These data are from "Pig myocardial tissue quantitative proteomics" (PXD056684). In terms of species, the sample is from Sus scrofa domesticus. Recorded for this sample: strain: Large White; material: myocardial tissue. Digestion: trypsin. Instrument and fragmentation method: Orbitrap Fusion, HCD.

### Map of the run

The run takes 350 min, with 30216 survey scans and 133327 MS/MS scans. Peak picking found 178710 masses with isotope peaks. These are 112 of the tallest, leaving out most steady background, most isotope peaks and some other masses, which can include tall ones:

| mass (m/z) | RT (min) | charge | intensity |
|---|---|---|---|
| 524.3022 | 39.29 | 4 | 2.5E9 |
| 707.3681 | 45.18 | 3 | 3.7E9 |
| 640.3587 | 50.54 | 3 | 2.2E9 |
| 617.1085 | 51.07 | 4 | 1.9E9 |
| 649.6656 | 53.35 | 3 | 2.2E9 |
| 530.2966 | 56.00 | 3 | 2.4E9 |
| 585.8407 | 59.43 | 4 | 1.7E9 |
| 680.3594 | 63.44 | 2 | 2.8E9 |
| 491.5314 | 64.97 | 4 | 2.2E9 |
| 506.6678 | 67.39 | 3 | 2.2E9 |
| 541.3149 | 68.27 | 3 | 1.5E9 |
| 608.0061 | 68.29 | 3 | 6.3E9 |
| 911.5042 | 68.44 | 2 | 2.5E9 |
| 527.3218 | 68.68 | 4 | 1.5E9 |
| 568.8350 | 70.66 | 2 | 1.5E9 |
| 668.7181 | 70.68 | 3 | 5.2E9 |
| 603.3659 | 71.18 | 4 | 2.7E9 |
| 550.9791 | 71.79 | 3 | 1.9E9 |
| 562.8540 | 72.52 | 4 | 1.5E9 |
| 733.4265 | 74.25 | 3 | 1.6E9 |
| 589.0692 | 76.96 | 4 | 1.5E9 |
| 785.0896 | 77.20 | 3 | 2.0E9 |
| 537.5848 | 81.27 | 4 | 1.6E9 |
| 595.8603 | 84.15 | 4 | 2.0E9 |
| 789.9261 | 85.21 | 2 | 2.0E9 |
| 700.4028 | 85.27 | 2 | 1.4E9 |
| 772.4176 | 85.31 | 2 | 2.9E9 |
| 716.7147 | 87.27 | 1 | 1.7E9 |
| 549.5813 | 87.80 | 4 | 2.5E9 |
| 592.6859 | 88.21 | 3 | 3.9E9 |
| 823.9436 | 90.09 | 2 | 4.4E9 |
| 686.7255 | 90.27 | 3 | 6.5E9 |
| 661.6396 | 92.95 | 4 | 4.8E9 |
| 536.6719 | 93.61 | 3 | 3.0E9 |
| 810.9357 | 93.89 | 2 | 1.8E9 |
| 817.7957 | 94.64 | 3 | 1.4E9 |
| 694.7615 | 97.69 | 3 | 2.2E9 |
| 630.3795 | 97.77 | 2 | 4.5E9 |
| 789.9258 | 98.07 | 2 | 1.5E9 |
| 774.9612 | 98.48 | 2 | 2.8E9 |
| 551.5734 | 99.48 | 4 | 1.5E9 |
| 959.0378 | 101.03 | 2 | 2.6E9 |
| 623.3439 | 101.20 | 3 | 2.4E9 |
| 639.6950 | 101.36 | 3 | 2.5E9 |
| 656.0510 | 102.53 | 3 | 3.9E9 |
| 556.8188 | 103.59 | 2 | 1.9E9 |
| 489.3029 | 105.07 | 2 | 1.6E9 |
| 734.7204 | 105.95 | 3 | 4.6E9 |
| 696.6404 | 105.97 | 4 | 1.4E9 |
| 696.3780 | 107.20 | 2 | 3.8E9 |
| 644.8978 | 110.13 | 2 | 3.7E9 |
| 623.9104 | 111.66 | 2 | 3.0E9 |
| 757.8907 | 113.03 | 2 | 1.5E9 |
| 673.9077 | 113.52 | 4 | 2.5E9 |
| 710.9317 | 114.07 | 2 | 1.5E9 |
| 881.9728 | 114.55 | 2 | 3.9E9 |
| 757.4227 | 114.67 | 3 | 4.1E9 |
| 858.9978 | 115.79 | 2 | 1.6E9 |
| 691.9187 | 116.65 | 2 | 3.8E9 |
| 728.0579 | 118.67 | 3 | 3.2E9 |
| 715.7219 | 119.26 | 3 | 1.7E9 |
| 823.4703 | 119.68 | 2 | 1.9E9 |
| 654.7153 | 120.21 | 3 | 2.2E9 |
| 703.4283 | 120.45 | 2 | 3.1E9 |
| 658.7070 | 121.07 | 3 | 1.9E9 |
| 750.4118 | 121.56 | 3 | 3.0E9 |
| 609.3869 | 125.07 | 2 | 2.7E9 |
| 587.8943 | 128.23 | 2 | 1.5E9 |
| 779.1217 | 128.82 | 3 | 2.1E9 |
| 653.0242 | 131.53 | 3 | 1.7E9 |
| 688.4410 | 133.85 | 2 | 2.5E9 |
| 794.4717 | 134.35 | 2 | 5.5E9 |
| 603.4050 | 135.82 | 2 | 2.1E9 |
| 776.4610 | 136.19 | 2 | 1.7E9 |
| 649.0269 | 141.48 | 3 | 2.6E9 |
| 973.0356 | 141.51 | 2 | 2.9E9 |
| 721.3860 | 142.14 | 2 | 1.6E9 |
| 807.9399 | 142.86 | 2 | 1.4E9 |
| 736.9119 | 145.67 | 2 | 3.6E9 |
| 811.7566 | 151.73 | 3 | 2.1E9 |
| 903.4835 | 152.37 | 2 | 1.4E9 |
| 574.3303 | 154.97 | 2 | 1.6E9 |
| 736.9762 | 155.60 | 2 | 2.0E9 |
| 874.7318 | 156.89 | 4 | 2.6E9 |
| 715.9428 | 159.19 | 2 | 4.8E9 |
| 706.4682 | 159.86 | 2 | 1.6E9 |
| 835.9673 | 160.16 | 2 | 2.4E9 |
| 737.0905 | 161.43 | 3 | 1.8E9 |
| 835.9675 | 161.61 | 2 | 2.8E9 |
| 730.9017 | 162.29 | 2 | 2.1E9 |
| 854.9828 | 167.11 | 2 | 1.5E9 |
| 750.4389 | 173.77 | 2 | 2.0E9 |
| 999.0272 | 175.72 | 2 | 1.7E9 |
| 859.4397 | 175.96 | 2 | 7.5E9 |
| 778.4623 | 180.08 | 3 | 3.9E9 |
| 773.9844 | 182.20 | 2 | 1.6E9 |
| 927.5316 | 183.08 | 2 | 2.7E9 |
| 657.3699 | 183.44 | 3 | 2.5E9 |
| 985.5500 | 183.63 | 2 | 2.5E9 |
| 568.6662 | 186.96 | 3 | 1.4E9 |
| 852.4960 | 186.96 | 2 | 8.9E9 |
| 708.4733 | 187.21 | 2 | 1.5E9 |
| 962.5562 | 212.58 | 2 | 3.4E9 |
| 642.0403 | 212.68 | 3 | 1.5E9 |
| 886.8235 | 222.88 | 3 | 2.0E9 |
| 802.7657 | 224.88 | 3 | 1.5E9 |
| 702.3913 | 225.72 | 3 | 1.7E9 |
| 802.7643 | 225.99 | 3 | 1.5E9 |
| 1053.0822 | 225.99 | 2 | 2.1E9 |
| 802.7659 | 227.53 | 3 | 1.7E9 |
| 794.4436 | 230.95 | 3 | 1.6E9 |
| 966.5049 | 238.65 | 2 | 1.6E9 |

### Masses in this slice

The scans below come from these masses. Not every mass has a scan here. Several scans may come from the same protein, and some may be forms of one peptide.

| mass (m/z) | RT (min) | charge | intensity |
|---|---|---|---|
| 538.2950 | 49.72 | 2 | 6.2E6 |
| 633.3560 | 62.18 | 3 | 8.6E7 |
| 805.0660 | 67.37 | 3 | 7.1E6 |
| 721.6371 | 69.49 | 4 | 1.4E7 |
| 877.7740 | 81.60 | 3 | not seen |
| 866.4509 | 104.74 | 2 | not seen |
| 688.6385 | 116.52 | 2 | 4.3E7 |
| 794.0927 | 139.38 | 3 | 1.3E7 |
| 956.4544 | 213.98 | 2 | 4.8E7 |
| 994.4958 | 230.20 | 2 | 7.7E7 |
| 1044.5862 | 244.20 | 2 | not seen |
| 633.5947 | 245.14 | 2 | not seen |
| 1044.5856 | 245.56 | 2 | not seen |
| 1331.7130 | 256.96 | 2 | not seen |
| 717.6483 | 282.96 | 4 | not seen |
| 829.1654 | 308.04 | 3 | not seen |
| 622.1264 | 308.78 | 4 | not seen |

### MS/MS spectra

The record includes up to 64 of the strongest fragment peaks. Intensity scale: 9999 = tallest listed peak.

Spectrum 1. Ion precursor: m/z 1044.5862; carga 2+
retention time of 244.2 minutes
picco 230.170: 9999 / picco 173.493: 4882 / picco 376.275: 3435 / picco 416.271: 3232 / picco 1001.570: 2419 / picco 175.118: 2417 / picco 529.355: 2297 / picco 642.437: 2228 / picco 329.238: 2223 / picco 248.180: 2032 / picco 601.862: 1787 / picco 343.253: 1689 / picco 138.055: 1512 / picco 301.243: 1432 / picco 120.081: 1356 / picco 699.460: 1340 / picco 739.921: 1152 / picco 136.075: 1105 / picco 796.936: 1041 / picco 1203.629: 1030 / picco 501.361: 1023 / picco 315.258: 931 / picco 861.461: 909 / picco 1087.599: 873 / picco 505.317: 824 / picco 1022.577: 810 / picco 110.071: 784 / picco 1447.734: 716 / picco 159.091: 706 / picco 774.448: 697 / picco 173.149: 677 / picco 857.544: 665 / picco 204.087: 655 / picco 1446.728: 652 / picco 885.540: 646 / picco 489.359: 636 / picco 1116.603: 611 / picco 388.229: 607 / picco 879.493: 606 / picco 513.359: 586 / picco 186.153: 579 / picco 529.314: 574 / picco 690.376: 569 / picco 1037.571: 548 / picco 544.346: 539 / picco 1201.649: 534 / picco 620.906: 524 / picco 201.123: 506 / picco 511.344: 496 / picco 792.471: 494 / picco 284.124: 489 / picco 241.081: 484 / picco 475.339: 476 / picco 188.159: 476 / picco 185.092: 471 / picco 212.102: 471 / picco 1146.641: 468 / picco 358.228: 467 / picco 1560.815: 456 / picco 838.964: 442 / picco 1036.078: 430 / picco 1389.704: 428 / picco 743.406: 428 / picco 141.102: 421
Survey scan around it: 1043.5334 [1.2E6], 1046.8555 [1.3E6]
Ions assigned: 230.170 [tag ion], 416.271 [b2], 1001.570 [y11], 175.118 [y1], 529.355 [b3], 642.437 [b4], 329.238 [b1], 301.243 [a1], 699.460 [b5], 1203.629 [y13], 501.361 [a3], 1087.599 [b8], 1447.734 [y15+i], 159.091 [immonium W], 774.448 [y8], 857.544 [a6], 1446.728 [y15], 885.540 [b6], 1116.603 [y12], 388.229 [y4], 1201.649 [b10], 511.344 [b3-18], 1036.078 [parent-17(2+)], 1389.704 [y14]
First choice: (+229.16)-VSLLGWSDGGITALTAAAR
Probability: 99%
Alternative assignments: -
Source protein: Biphenyl hydrolase like (BPHL, A0A4X1SPF5)

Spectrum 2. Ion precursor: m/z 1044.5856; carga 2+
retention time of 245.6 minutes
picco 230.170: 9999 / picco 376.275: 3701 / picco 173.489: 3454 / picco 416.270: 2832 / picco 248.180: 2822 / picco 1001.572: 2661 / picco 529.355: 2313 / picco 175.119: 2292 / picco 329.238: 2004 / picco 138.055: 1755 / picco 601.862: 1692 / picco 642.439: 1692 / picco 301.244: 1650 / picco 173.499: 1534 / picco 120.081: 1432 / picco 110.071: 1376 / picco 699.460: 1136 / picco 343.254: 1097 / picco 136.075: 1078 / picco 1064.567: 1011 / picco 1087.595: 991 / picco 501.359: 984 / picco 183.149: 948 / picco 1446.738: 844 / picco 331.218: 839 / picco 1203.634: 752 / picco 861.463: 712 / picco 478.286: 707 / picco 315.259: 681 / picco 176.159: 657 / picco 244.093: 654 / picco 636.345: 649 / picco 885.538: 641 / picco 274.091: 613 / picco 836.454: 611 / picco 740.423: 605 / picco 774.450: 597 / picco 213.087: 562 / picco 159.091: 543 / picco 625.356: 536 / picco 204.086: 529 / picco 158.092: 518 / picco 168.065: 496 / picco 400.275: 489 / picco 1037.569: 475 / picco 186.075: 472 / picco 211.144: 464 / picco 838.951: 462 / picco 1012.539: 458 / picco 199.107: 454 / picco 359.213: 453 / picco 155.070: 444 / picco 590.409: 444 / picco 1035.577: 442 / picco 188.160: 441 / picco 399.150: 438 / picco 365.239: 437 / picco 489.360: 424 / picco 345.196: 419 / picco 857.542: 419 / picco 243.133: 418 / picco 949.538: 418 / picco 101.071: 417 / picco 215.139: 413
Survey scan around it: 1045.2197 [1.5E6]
The same precursor as scan 1. The peaks in common include that scan's b5, b6, b8, y1, y8, y11, y13 and y15.
Ions assigned: 230.170 [tag ion], 416.270 [b2], 1001.572 [y11], 529.355 [b3], 175.119 [y1], 329.238 [b1], 642.439 [b4], 301.244 [a1], 699.460 [b5], 1087.595 [b8], 501.359 [a3], 1446.738 [y15], 1203.634 [y13], 885.538 [b6], 774.450 [y8], 159.091 [immonium W], 158.092 [y1-17], 1035.577 [parent-18(2+)], 857.542 [a6]
First choice: (+229.16)-VSLLGWSDGGITALTAAAR
Probability: 99%
Alternative assignments: -
Source protein: Biphenyl hydrolase like (BPHL, A0A4X1SPF5)

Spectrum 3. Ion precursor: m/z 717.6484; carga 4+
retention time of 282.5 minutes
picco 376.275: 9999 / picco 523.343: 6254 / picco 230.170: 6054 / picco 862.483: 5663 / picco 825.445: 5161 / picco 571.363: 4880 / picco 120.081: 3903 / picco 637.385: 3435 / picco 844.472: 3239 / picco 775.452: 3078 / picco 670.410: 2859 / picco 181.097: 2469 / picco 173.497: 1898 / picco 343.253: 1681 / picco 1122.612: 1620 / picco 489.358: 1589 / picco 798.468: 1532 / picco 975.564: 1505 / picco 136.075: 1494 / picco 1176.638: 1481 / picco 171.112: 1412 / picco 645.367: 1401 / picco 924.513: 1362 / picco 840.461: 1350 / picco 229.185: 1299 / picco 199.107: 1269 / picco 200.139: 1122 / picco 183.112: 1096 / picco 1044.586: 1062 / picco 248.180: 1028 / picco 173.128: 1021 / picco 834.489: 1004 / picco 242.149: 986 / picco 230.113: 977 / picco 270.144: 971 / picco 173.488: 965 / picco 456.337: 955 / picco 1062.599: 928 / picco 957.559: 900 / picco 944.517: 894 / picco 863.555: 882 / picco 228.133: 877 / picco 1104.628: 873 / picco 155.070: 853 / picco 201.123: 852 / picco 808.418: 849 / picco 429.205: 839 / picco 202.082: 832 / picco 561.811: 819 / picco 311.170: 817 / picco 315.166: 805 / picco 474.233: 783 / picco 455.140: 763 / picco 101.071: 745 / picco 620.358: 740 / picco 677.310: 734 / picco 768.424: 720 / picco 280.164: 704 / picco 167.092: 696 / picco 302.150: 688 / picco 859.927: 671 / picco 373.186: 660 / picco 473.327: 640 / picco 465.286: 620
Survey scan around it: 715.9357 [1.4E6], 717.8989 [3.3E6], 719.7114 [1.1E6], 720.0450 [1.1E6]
Ions assigned: 376.275 [y1], 523.343 [y2], 230.170 [tag ion], 862.483 [b6], 825.445 [y5], 571.363 [b3], 120.081 [immonium F], 637.385 [y3], 844.472 [b6-18], 775.452 [b5], 181.097 [int PT-18], 343.253 [b1], 1122.612 [y8], 975.564 [b7], 1176.638 [b9], 171.112 [int PT-28], 924.513 [y6], 199.107 [int PT], 200.139 [int NL-28], 183.112 [int SL-18], 1044.586 [b8-18], 173.128 [int SL-28], 834.489 [a6], 242.149 [int LQ], 230.113 [int TQ], 456.337 [b2], 1062.599 [b8], 957.559 [b7-18], 228.133 [int NL], 201.123 [int SL], 808.418 [y5-17], 202.082 [int SN], 561.811 [y8(2+)], 315.166 [int LSN], 101.071 [immonium Q], 620.358 [y3-17], 768.424 [y4]
First choice: (+229.16)-LLDFGSLSNLQVTQPTVGMNFK(+229.16)
Probability: 99%
Alternative assignments: -
Source protein: Small ribosomal subunit protein eS17 (RPS17, Q6QAP7)

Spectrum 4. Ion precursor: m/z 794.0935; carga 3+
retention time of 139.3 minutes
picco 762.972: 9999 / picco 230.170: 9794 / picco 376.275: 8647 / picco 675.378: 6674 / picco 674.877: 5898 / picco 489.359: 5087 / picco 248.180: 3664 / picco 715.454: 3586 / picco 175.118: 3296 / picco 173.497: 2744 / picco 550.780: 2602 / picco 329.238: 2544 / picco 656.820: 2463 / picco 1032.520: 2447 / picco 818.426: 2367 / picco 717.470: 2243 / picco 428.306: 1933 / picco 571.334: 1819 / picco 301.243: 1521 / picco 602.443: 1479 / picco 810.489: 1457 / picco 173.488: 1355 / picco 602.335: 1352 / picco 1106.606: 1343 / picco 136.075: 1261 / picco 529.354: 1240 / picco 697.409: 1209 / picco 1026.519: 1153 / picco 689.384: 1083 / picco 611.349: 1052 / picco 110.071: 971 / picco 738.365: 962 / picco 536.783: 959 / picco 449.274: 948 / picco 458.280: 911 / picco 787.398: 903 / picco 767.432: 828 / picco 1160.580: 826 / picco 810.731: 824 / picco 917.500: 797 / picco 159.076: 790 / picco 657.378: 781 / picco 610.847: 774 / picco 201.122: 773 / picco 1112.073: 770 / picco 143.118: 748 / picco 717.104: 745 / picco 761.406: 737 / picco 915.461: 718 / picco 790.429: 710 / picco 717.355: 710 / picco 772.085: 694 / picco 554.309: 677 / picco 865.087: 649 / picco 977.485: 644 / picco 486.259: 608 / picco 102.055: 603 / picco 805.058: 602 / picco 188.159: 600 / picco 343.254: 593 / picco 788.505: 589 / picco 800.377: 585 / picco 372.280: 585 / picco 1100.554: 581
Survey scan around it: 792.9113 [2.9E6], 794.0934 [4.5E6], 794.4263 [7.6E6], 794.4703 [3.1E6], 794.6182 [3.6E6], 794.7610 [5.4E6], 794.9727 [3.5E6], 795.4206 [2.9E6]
Ions assigned: 230.170 [tag ion], 675.378 [y12(2+)+i], 674.877 [y12(2+)], 175.118 [y1], 329.238 [b1], 1032.520 [b7], 818.426 [b5], 428.306 [b2], 571.334 [y4], 301.243 [a1], 602.335 [y10-17(2+)], 1106.606 [y9-17], 529.354 [b3], 1026.519 [y18(2+)], 689.384 [b4], 611.349 [y10(2+)+i], 449.274 [y7(2+)], 767.432 [y6-17], 1160.580 [b9], 917.500 [b6], 610.847 [y10(2+)], 790.429 [a5], 554.309 [y4-17], 102.055 [immonium E]
First choice: (+229.16)-VVTC(+57.02)EVDAGPPELGRPLWR
Probability: 99%
Alternative assignments: -
Source protein: Catechol O-methyltransferase domain-containing protein 1 (COMTD1, A0A287A5M5)

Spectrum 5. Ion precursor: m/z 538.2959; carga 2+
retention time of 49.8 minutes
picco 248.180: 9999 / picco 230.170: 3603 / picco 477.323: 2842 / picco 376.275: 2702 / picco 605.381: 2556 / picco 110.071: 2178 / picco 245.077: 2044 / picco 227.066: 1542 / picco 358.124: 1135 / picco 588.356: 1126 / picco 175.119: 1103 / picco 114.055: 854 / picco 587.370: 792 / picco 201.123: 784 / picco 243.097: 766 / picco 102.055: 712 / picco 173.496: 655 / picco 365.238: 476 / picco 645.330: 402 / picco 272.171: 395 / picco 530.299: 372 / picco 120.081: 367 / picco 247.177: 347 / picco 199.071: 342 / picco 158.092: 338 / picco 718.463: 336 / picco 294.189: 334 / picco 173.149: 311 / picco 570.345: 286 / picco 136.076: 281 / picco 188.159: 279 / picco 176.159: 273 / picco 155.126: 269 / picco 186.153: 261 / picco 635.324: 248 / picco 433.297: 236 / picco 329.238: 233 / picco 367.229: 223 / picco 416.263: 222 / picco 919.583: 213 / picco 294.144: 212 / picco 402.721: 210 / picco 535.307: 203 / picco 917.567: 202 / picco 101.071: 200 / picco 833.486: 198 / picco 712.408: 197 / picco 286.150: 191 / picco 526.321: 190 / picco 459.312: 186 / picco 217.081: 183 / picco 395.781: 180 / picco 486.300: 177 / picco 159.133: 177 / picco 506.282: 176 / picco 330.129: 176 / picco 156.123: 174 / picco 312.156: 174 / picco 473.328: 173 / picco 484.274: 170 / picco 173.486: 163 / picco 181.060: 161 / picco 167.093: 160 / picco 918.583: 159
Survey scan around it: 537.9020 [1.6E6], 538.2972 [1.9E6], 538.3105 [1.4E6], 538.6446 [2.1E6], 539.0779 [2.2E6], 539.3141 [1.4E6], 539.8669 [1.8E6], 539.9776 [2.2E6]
Ions assigned: 230.170 [tag ion], 477.323 [y2], 376.275 [y1], 605.381 [y3], 358.124 [b3], 588.356 [y3-17], 114.055 [b1], 587.370 [y3-18], 243.097 [b2], 102.055 [immonium E], 718.463 [y4], 101.071 [immonium Q], 833.486 [y5], 459.312 [y2-18], 330.129 [a3]
First choice: (+42.01)-AEDIQTK(+229.16)
Probability: 99%
Alternative assignments: -
Source protein: Cytochrome c oxidase subunit 6B1 (COX6B, A0A8D2CDK2)

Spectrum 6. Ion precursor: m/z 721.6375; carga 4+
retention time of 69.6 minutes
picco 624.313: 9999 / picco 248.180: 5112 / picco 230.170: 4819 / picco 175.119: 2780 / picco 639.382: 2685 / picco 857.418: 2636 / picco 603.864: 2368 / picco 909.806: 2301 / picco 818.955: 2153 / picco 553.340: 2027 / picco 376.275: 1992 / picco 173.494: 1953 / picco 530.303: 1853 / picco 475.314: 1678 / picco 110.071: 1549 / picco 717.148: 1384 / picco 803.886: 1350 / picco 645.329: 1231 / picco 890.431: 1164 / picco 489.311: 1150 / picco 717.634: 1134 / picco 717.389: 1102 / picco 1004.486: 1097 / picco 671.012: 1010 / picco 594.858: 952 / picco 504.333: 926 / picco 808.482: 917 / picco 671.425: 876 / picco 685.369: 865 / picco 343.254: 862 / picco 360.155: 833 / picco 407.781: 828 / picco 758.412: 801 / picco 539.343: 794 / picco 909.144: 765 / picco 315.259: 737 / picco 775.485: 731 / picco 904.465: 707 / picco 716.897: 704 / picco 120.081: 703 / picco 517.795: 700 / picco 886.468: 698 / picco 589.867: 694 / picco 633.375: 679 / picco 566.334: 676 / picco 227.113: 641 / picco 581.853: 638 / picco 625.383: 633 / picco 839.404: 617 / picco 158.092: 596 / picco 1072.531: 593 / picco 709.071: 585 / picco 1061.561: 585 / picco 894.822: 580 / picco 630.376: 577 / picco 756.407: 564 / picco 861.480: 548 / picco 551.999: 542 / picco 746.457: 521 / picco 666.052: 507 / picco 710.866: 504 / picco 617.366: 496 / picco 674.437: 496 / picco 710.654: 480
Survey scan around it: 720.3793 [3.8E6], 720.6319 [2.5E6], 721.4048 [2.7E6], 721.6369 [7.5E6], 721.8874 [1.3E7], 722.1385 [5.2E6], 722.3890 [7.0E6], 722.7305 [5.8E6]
Ions assigned: 624.313 [y10(2+)], 230.170 [tag ion], 175.119 [y1], 639.382 [b7(2+)], 857.418 [y7], 603.864 [b6(2+)], 818.955 [b10(2+)], 553.340 [b5(2+)], 803.886 [y13(2+)], 489.311 [b4(2+)], 1004.486 [y8], 594.858 [b6-18(2+)], 343.254 [b1], 360.155 [int PFD], 407.781 [b3(2+)], 315.259 [a1], 120.081 [immonium F], 839.404 [y14(2+)], 158.092 [y1-17], 630.376 [b7-18(2+)]
First choice: (+229.16)-IK(+229.16)NYQTAPFDSRFPNQNQTR
Probability: 99%
Alternative assignments: -
Source protein: Cytochrome c oxidase subunit 6B1 (COX6B, A0A8D2CDK2)

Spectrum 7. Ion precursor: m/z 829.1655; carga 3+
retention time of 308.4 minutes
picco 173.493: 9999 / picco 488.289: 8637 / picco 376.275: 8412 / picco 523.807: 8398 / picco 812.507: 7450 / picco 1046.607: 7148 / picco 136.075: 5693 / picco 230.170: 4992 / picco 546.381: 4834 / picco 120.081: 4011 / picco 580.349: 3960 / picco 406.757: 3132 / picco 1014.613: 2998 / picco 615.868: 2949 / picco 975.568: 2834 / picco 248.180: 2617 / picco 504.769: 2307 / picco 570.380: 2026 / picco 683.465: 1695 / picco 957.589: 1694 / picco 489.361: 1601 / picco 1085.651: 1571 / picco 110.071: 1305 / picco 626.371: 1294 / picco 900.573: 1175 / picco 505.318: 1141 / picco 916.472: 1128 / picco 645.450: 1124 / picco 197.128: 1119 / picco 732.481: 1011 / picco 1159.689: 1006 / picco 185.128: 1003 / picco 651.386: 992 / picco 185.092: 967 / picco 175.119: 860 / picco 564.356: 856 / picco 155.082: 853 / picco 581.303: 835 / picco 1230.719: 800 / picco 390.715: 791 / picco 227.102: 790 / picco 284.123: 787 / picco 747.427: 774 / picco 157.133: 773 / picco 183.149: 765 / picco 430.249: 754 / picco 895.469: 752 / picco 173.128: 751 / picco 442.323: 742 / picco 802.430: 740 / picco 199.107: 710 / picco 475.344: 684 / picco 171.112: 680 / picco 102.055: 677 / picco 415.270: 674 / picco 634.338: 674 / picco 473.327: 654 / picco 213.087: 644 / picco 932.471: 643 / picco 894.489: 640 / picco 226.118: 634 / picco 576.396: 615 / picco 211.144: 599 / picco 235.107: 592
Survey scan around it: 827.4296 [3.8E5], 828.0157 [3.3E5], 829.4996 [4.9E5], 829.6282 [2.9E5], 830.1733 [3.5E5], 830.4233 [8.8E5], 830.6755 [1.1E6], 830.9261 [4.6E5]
Ions assigned: 376.275 [y1], 812.507 [b5], 1046.607 [b7], 136.075 [immonium Y], 230.170 [tag ion], 546.381 [y3], 406.757 [y6-17(2+)], 1014.613 [y9], 975.568 [b6], 570.380 [b3], 683.465 [b4], 957.589 [y8], 489.361 [y2], 1085.651 [y10], 900.573 [y7], 645.450 [y4], 732.481 [y5], 1159.689 [b8], 185.128 [int AL], 185.092 [int PS], 1230.719 [b9], 157.133 [int AL-28], 442.323 [b2], 171.112 [int AV], 102.055 [immonium E], 415.270 [y6(2+)], 226.118 [int GAP], 235.107 [int YA]
First choice: (+229.16)-LVQIEYALAAVAGGAPSVGIK(+229.16)
Probability: 99%
Alternative assignments: -
Source protein: Proteasome subunit alpha type (PSMA2, A0A8D0RKI8)

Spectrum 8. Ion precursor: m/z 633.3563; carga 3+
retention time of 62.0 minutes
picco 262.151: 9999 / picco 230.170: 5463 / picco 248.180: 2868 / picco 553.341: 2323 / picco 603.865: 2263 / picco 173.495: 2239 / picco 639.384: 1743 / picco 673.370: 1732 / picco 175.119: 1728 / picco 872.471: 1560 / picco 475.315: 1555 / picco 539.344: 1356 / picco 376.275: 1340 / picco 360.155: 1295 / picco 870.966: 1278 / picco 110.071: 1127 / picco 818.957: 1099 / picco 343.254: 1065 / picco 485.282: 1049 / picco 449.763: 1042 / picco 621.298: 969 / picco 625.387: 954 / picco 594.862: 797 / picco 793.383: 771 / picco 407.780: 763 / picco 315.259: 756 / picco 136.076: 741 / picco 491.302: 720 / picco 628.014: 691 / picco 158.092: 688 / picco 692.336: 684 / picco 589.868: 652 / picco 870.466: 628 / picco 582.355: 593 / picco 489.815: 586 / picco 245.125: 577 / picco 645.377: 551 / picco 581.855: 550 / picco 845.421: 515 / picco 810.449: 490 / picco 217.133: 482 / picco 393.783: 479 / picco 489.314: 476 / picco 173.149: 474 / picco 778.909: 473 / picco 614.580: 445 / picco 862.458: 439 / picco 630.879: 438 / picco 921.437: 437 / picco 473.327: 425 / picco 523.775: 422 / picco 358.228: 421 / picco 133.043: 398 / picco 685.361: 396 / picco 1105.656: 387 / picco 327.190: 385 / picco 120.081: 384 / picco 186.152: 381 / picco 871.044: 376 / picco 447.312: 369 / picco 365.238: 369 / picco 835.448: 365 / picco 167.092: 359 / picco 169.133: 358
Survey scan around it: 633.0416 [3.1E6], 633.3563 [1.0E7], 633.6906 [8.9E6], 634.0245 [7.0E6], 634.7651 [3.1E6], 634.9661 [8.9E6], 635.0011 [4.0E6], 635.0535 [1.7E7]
Compared with scan 6, this peptide measures about 985.47 Da lighter. The peaks in common include scan 6's b1, b3(2+), b4(2+), b5(2+), b6(2+), b7(2+), b10(2+) and y1.
Ions assigned: 262.151 [y2], 230.170 [tag ion], 553.341 [b5(2+)], 603.865 [b6(2+)], 639.384 [b7(2+)], 175.119 [y1], 360.155 [y3-17], 818.957 [b10(2+)], 343.254 [b1], 621.298 [y5], 594.862 [b6-18(2+)], 793.383 [y7], 407.780 [b3(2+)], 315.259 [a1], 136.076 [immonium Y], 158.092 [y1-17], 692.336 [y6], 489.815 [b4(2+)+i], 245.125 [y2-17], 810.449 [b10-17(2+)], 489.314 [b4(2+)], 921.437 [y8], 120.081 [immonium F]
First choice: (+229.16)-IK(+229.16)NYQTAPFDSR
Probability: 99%
Alternative assignments: -
Source protein: Cytochrome c oxidase subunit 6B1 (COX6B, A0A8D2CDK2)

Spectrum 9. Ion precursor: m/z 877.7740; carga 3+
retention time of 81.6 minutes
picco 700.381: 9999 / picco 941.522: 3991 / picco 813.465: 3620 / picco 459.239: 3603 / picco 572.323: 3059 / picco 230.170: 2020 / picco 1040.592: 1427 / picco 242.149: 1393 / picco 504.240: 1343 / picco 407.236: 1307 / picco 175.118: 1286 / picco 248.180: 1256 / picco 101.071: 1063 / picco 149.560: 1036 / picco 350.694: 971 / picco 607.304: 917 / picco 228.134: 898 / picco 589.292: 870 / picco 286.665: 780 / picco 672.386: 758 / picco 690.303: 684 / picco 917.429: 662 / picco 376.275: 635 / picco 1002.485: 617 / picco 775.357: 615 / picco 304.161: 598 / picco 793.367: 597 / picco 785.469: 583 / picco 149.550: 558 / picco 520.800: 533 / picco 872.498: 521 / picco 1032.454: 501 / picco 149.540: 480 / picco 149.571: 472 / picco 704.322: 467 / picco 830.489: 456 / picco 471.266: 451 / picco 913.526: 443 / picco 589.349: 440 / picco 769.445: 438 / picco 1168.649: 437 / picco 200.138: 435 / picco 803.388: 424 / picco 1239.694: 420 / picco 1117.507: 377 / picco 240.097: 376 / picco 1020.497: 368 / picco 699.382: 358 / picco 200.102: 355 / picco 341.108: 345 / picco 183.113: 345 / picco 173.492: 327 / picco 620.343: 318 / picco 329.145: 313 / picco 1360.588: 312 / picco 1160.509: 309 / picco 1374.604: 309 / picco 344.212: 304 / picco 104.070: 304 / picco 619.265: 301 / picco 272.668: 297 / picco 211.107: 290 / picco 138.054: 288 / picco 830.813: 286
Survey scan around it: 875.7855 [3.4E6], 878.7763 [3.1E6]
Ions assigned: no assignments
First choice: no confident match

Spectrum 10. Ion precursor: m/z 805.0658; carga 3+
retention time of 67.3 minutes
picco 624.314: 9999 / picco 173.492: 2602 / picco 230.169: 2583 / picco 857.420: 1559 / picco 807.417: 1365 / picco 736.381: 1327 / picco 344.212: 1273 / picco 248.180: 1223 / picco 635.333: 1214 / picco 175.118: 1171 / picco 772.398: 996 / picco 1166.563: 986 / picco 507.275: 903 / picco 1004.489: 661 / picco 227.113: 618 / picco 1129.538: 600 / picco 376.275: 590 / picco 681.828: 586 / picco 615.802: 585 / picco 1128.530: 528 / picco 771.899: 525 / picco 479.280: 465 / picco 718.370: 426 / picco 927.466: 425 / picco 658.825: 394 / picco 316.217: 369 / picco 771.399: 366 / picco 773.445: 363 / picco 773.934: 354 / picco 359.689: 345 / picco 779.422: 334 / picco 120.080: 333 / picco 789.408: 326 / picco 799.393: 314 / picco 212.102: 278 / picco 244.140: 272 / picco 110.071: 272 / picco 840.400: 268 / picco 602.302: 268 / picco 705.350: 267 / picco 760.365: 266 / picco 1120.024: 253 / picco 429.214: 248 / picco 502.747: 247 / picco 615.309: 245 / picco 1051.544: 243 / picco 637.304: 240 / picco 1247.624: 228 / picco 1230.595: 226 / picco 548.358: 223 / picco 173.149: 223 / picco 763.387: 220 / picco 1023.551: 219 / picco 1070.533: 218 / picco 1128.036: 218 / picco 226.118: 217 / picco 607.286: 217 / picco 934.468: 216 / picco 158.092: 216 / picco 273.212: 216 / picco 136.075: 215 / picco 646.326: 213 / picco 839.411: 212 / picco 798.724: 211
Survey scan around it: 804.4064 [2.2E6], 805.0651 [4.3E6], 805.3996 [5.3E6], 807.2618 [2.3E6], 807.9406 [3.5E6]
Against scan 6, the neutral mass is about 470.35 Da lighter. The peaks in common include that scan's y1, y7, y8, y10(2+) and y14(2+).
Ions assigned: 624.314 [y10(2+)], 230.169 [tag ion], 857.420 [y7], 807.417 [b5], 736.381 [b4], 344.212 [b1], 635.333 [b3], 175.118 [y1], 1166.563 [b8], 507.275 [b2], 1004.489 [y8], 681.828 [y11(2+)], 615.802 [y10-17(2+)], 479.280 [a2], 718.370 [b4-18], 316.217 [a1], 779.422 [a5], 120.080 [immonium F], 789.408 [b5-18], 799.393 [parent-17(3+)], 212.102 [int PN], 244.140 [int SR], 840.400 [y7-17], 705.350 [b10(2+)], 760.365 [y6], 429.214 [y7(2+)], 502.747 [y8(2+)], 615.309 [y10-18(2+)], 1051.544 [b7], 1247.624 [y10], 1230.595 [y10-17], 158.092 [y1-17], 136.075 [immonium Y], 646.326 [y5], 839.411 [y14(2+)]
First choice: (+229.16)-NYQTAPFDSRFPNQNQTR
Probability: 99%
Alternative assignments: -
Source protein: Cytochrome c oxidase subunit 6B1 (COX6B, A0A8D2CDK2)

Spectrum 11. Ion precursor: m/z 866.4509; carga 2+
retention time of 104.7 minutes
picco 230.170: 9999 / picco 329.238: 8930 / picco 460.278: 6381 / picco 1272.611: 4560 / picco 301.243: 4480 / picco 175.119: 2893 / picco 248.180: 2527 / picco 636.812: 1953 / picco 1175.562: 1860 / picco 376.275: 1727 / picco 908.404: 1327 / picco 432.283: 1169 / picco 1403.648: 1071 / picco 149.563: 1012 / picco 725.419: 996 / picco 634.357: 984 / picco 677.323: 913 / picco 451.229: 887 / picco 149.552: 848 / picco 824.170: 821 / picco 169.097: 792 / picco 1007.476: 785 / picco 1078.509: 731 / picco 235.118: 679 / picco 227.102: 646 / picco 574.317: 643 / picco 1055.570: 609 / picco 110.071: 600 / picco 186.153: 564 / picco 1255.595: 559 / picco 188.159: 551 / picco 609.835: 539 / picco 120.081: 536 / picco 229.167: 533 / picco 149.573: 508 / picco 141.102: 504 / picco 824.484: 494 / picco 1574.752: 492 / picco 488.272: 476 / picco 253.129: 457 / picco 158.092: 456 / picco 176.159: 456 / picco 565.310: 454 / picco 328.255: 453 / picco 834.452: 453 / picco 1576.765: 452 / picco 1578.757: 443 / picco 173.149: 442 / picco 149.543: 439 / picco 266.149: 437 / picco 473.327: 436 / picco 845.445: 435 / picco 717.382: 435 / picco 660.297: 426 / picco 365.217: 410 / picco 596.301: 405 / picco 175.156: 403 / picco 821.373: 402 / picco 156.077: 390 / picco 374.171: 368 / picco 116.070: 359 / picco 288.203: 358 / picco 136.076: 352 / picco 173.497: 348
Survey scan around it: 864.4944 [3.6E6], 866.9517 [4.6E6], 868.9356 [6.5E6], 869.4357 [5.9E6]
Ions assigned: 230.170 [tag ion], 329.238 [b1], 460.278 [b2], 1272.611 [y12], 301.243 [a1], 175.119 [y1], 636.812 [y12(2+)], 1175.562 [y11], 908.404 [y8], 432.283 [a2], 1403.648 [y13], 725.419 [b5], 677.323 [y5], 451.229 [y3], 169.097 [int PA], 1007.476 [y9], 1078.509 [y10], 227.102 [int PE], 1055.570 [b9], 1255.595 [y12-17], 120.081 [immonium F], 141.102 [int PA-28], 824.484 [b6], 158.092 [y1-17], 266.149 [int PPA], 660.297 [y5-17], 365.217 [int PPAV], 821.373 [y7], 374.171 [int PEF]
First choice: (+229.16)-VMPPAVSGSPEFER
Probability: 99%
Alternative assignments: -
Source protein: Microsomal glutathione S-transferase 2 (A0A8D0JRU9)

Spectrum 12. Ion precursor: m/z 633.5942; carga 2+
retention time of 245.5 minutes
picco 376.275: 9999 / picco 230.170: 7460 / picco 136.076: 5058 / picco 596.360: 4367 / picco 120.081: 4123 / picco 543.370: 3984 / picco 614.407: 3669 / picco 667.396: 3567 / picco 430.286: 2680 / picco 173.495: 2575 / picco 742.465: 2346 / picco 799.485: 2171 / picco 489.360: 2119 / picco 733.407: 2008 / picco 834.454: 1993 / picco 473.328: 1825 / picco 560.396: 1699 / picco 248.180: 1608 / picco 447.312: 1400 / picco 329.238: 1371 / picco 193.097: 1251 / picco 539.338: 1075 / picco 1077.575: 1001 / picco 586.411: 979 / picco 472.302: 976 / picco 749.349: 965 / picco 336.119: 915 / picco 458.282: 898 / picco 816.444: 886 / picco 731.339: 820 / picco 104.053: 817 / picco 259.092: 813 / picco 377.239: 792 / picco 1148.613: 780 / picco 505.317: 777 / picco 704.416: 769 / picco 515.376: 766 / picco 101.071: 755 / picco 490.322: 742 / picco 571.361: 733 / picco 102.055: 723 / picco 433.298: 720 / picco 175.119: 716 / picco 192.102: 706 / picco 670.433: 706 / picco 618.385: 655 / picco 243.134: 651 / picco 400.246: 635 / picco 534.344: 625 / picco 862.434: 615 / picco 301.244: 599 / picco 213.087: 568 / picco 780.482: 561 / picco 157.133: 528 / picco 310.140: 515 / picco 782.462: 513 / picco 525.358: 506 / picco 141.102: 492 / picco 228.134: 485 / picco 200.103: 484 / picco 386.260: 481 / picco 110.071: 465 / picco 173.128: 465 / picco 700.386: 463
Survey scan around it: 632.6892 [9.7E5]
Ions assigned: no assignments
First choice: unidentified

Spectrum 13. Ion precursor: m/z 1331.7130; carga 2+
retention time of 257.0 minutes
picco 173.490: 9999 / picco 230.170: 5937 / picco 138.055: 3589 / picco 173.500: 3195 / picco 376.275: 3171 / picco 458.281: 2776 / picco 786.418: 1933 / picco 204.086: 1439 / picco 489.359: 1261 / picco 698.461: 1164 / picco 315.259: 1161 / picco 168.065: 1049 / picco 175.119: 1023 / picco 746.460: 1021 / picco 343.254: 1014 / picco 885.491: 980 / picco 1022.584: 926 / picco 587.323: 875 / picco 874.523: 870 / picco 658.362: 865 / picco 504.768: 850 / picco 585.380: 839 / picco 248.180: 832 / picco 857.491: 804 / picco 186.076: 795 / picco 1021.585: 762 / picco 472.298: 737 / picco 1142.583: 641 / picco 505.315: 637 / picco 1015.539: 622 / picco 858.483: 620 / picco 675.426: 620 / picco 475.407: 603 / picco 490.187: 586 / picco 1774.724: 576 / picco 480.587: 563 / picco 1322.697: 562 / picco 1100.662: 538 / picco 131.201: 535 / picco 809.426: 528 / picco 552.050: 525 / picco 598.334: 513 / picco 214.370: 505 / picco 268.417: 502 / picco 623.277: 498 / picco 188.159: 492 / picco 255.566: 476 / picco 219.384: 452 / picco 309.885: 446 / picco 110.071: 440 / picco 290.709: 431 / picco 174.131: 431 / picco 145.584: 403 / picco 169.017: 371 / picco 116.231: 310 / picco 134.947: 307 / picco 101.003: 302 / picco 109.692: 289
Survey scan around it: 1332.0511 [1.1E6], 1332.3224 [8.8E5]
Ions assigned: no assignments
First choice: no reliable match
Some peaks fit a peptide that may have been co-isolated: (+229.16)-IDEAQVEQDAQALFQAGELK(+229.16) [z=2] - 376.275 [y1], 458.281 [b2], 489.359 [y2], 587.323 [b3], 658.362 [b4], 675.426 [y4], 746.460 [y5], 786.418 [b5], 874.523 [y6], 885.491 [b6], 1021.585 [y7], 1142.583 [b8]

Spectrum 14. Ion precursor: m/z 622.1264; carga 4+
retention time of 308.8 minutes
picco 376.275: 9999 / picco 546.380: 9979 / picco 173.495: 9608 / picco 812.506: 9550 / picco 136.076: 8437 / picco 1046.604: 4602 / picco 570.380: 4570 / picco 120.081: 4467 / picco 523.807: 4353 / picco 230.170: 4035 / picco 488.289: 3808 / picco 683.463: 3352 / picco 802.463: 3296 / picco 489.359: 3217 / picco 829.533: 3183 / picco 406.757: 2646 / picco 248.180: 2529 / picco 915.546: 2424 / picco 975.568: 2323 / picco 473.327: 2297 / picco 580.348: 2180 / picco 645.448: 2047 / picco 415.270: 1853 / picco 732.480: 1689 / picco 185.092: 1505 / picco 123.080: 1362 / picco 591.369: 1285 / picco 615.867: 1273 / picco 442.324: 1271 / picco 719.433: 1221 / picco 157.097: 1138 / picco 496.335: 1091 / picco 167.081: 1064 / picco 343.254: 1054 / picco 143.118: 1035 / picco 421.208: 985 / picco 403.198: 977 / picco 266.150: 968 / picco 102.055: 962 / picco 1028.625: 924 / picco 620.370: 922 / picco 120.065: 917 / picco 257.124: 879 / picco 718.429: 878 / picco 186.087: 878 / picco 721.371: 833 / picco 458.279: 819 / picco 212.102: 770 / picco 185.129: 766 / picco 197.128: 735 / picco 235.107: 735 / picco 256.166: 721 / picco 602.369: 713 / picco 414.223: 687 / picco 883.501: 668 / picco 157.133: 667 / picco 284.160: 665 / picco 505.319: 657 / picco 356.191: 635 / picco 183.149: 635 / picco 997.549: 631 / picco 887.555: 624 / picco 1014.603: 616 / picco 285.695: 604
The same neutral mass as scan 7, in a different charge state and at about the same time. Recurring here: scan 7's b7, y1, y2, y3, y4, y5, y6(2+) and y9.
Ions assigned: 376.275 [y1], 546.380 [y3], 812.506 [b5], 136.076 [immonium Y], 1046.604 [b7], 570.380 [b3], 230.170 [tag ion], 683.463 [b4], 489.359 [y2], 829.533 [y6], 406.757 [y6-17(2+)], 975.568 [b6], 645.448 [y4], 415.270 [y6(2+)], 732.480 [y5], 185.092 [int PS], 442.324 [b2], 157.097 [int VG], 167.081 [int PS-18], 343.254 [b1], 266.150 [int PSV-18], 102.055 [immonium E], 257.124 [int AGGA], 186.087 [int AGG], 185.129 [int AL], 235.107 [int YA], 256.166 [int ALA], 157.133 [int AL-28], 284.160 [int PSV], 1014.603 [y9]
First choice: (+229.16)-LVQIEYALAAVAGGAPSVGIK(+229.16)
Probability: 99%
Alternative assignments: -
Source protein: Proteasome subunit alpha type (PSMA2, A0A8D0RKI8)

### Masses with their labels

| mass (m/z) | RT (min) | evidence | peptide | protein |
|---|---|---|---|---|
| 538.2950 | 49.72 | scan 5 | (+42.01)-AEDIQTK(+229.16) | COX6B |
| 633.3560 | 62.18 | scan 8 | (+229.16)-IK(+229.16)NYQTAPFDSR | COX6B |
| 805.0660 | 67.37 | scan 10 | (+229.16)-NYQTAPFDSRFPNQNQTR | COX6B |
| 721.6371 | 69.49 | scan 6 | (+229.16)-IK(+229.16)NYQTAPFDSRFPNQNQTR | COX6B |
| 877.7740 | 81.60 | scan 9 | no label | - |
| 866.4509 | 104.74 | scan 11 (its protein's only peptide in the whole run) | (+229.16)-VMPPAVSGSPEFER | Microsomal glutathione S-transferase 2 (A0A8D0JRU9) (rests on one peptide) |
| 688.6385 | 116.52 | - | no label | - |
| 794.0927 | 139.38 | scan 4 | (+229.16)-VVTC(+57.02)EVDAGPPELGRPLWR | COMTD1 |
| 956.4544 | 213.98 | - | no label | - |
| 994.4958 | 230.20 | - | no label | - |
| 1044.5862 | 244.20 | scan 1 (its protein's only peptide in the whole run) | (+229.16)-VSLLGWSDGGITALTAAAR | BPHL (rests on one peptide) |
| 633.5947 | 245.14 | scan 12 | no label | - |
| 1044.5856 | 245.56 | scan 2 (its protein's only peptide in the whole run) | (+229.16)-VSLLGWSDGGITALTAAAR | BPHL (rests on one peptide) |
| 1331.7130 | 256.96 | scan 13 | no label | - |
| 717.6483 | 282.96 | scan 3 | (+229.16)-LLDFGSLSNLQVTQPTVGMNFK(+229.16) | RPS17 |
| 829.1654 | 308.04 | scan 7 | (+229.16)-LVQIEYALAAVAGGAPSVGIK(+229.16) | PSMA2 |
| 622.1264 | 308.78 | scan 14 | (+229.16)-LVQIEYALAAVAGGAPSVGIK(+229.16) | PSMA2 |

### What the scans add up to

- Scans 5, 6, 8 and 10: 4 peptides of Cytochrome c oxidase subunit 6B1 (COX6B, A0A8D2CDK2). These scans cover residues 2-28 of its 90 residues.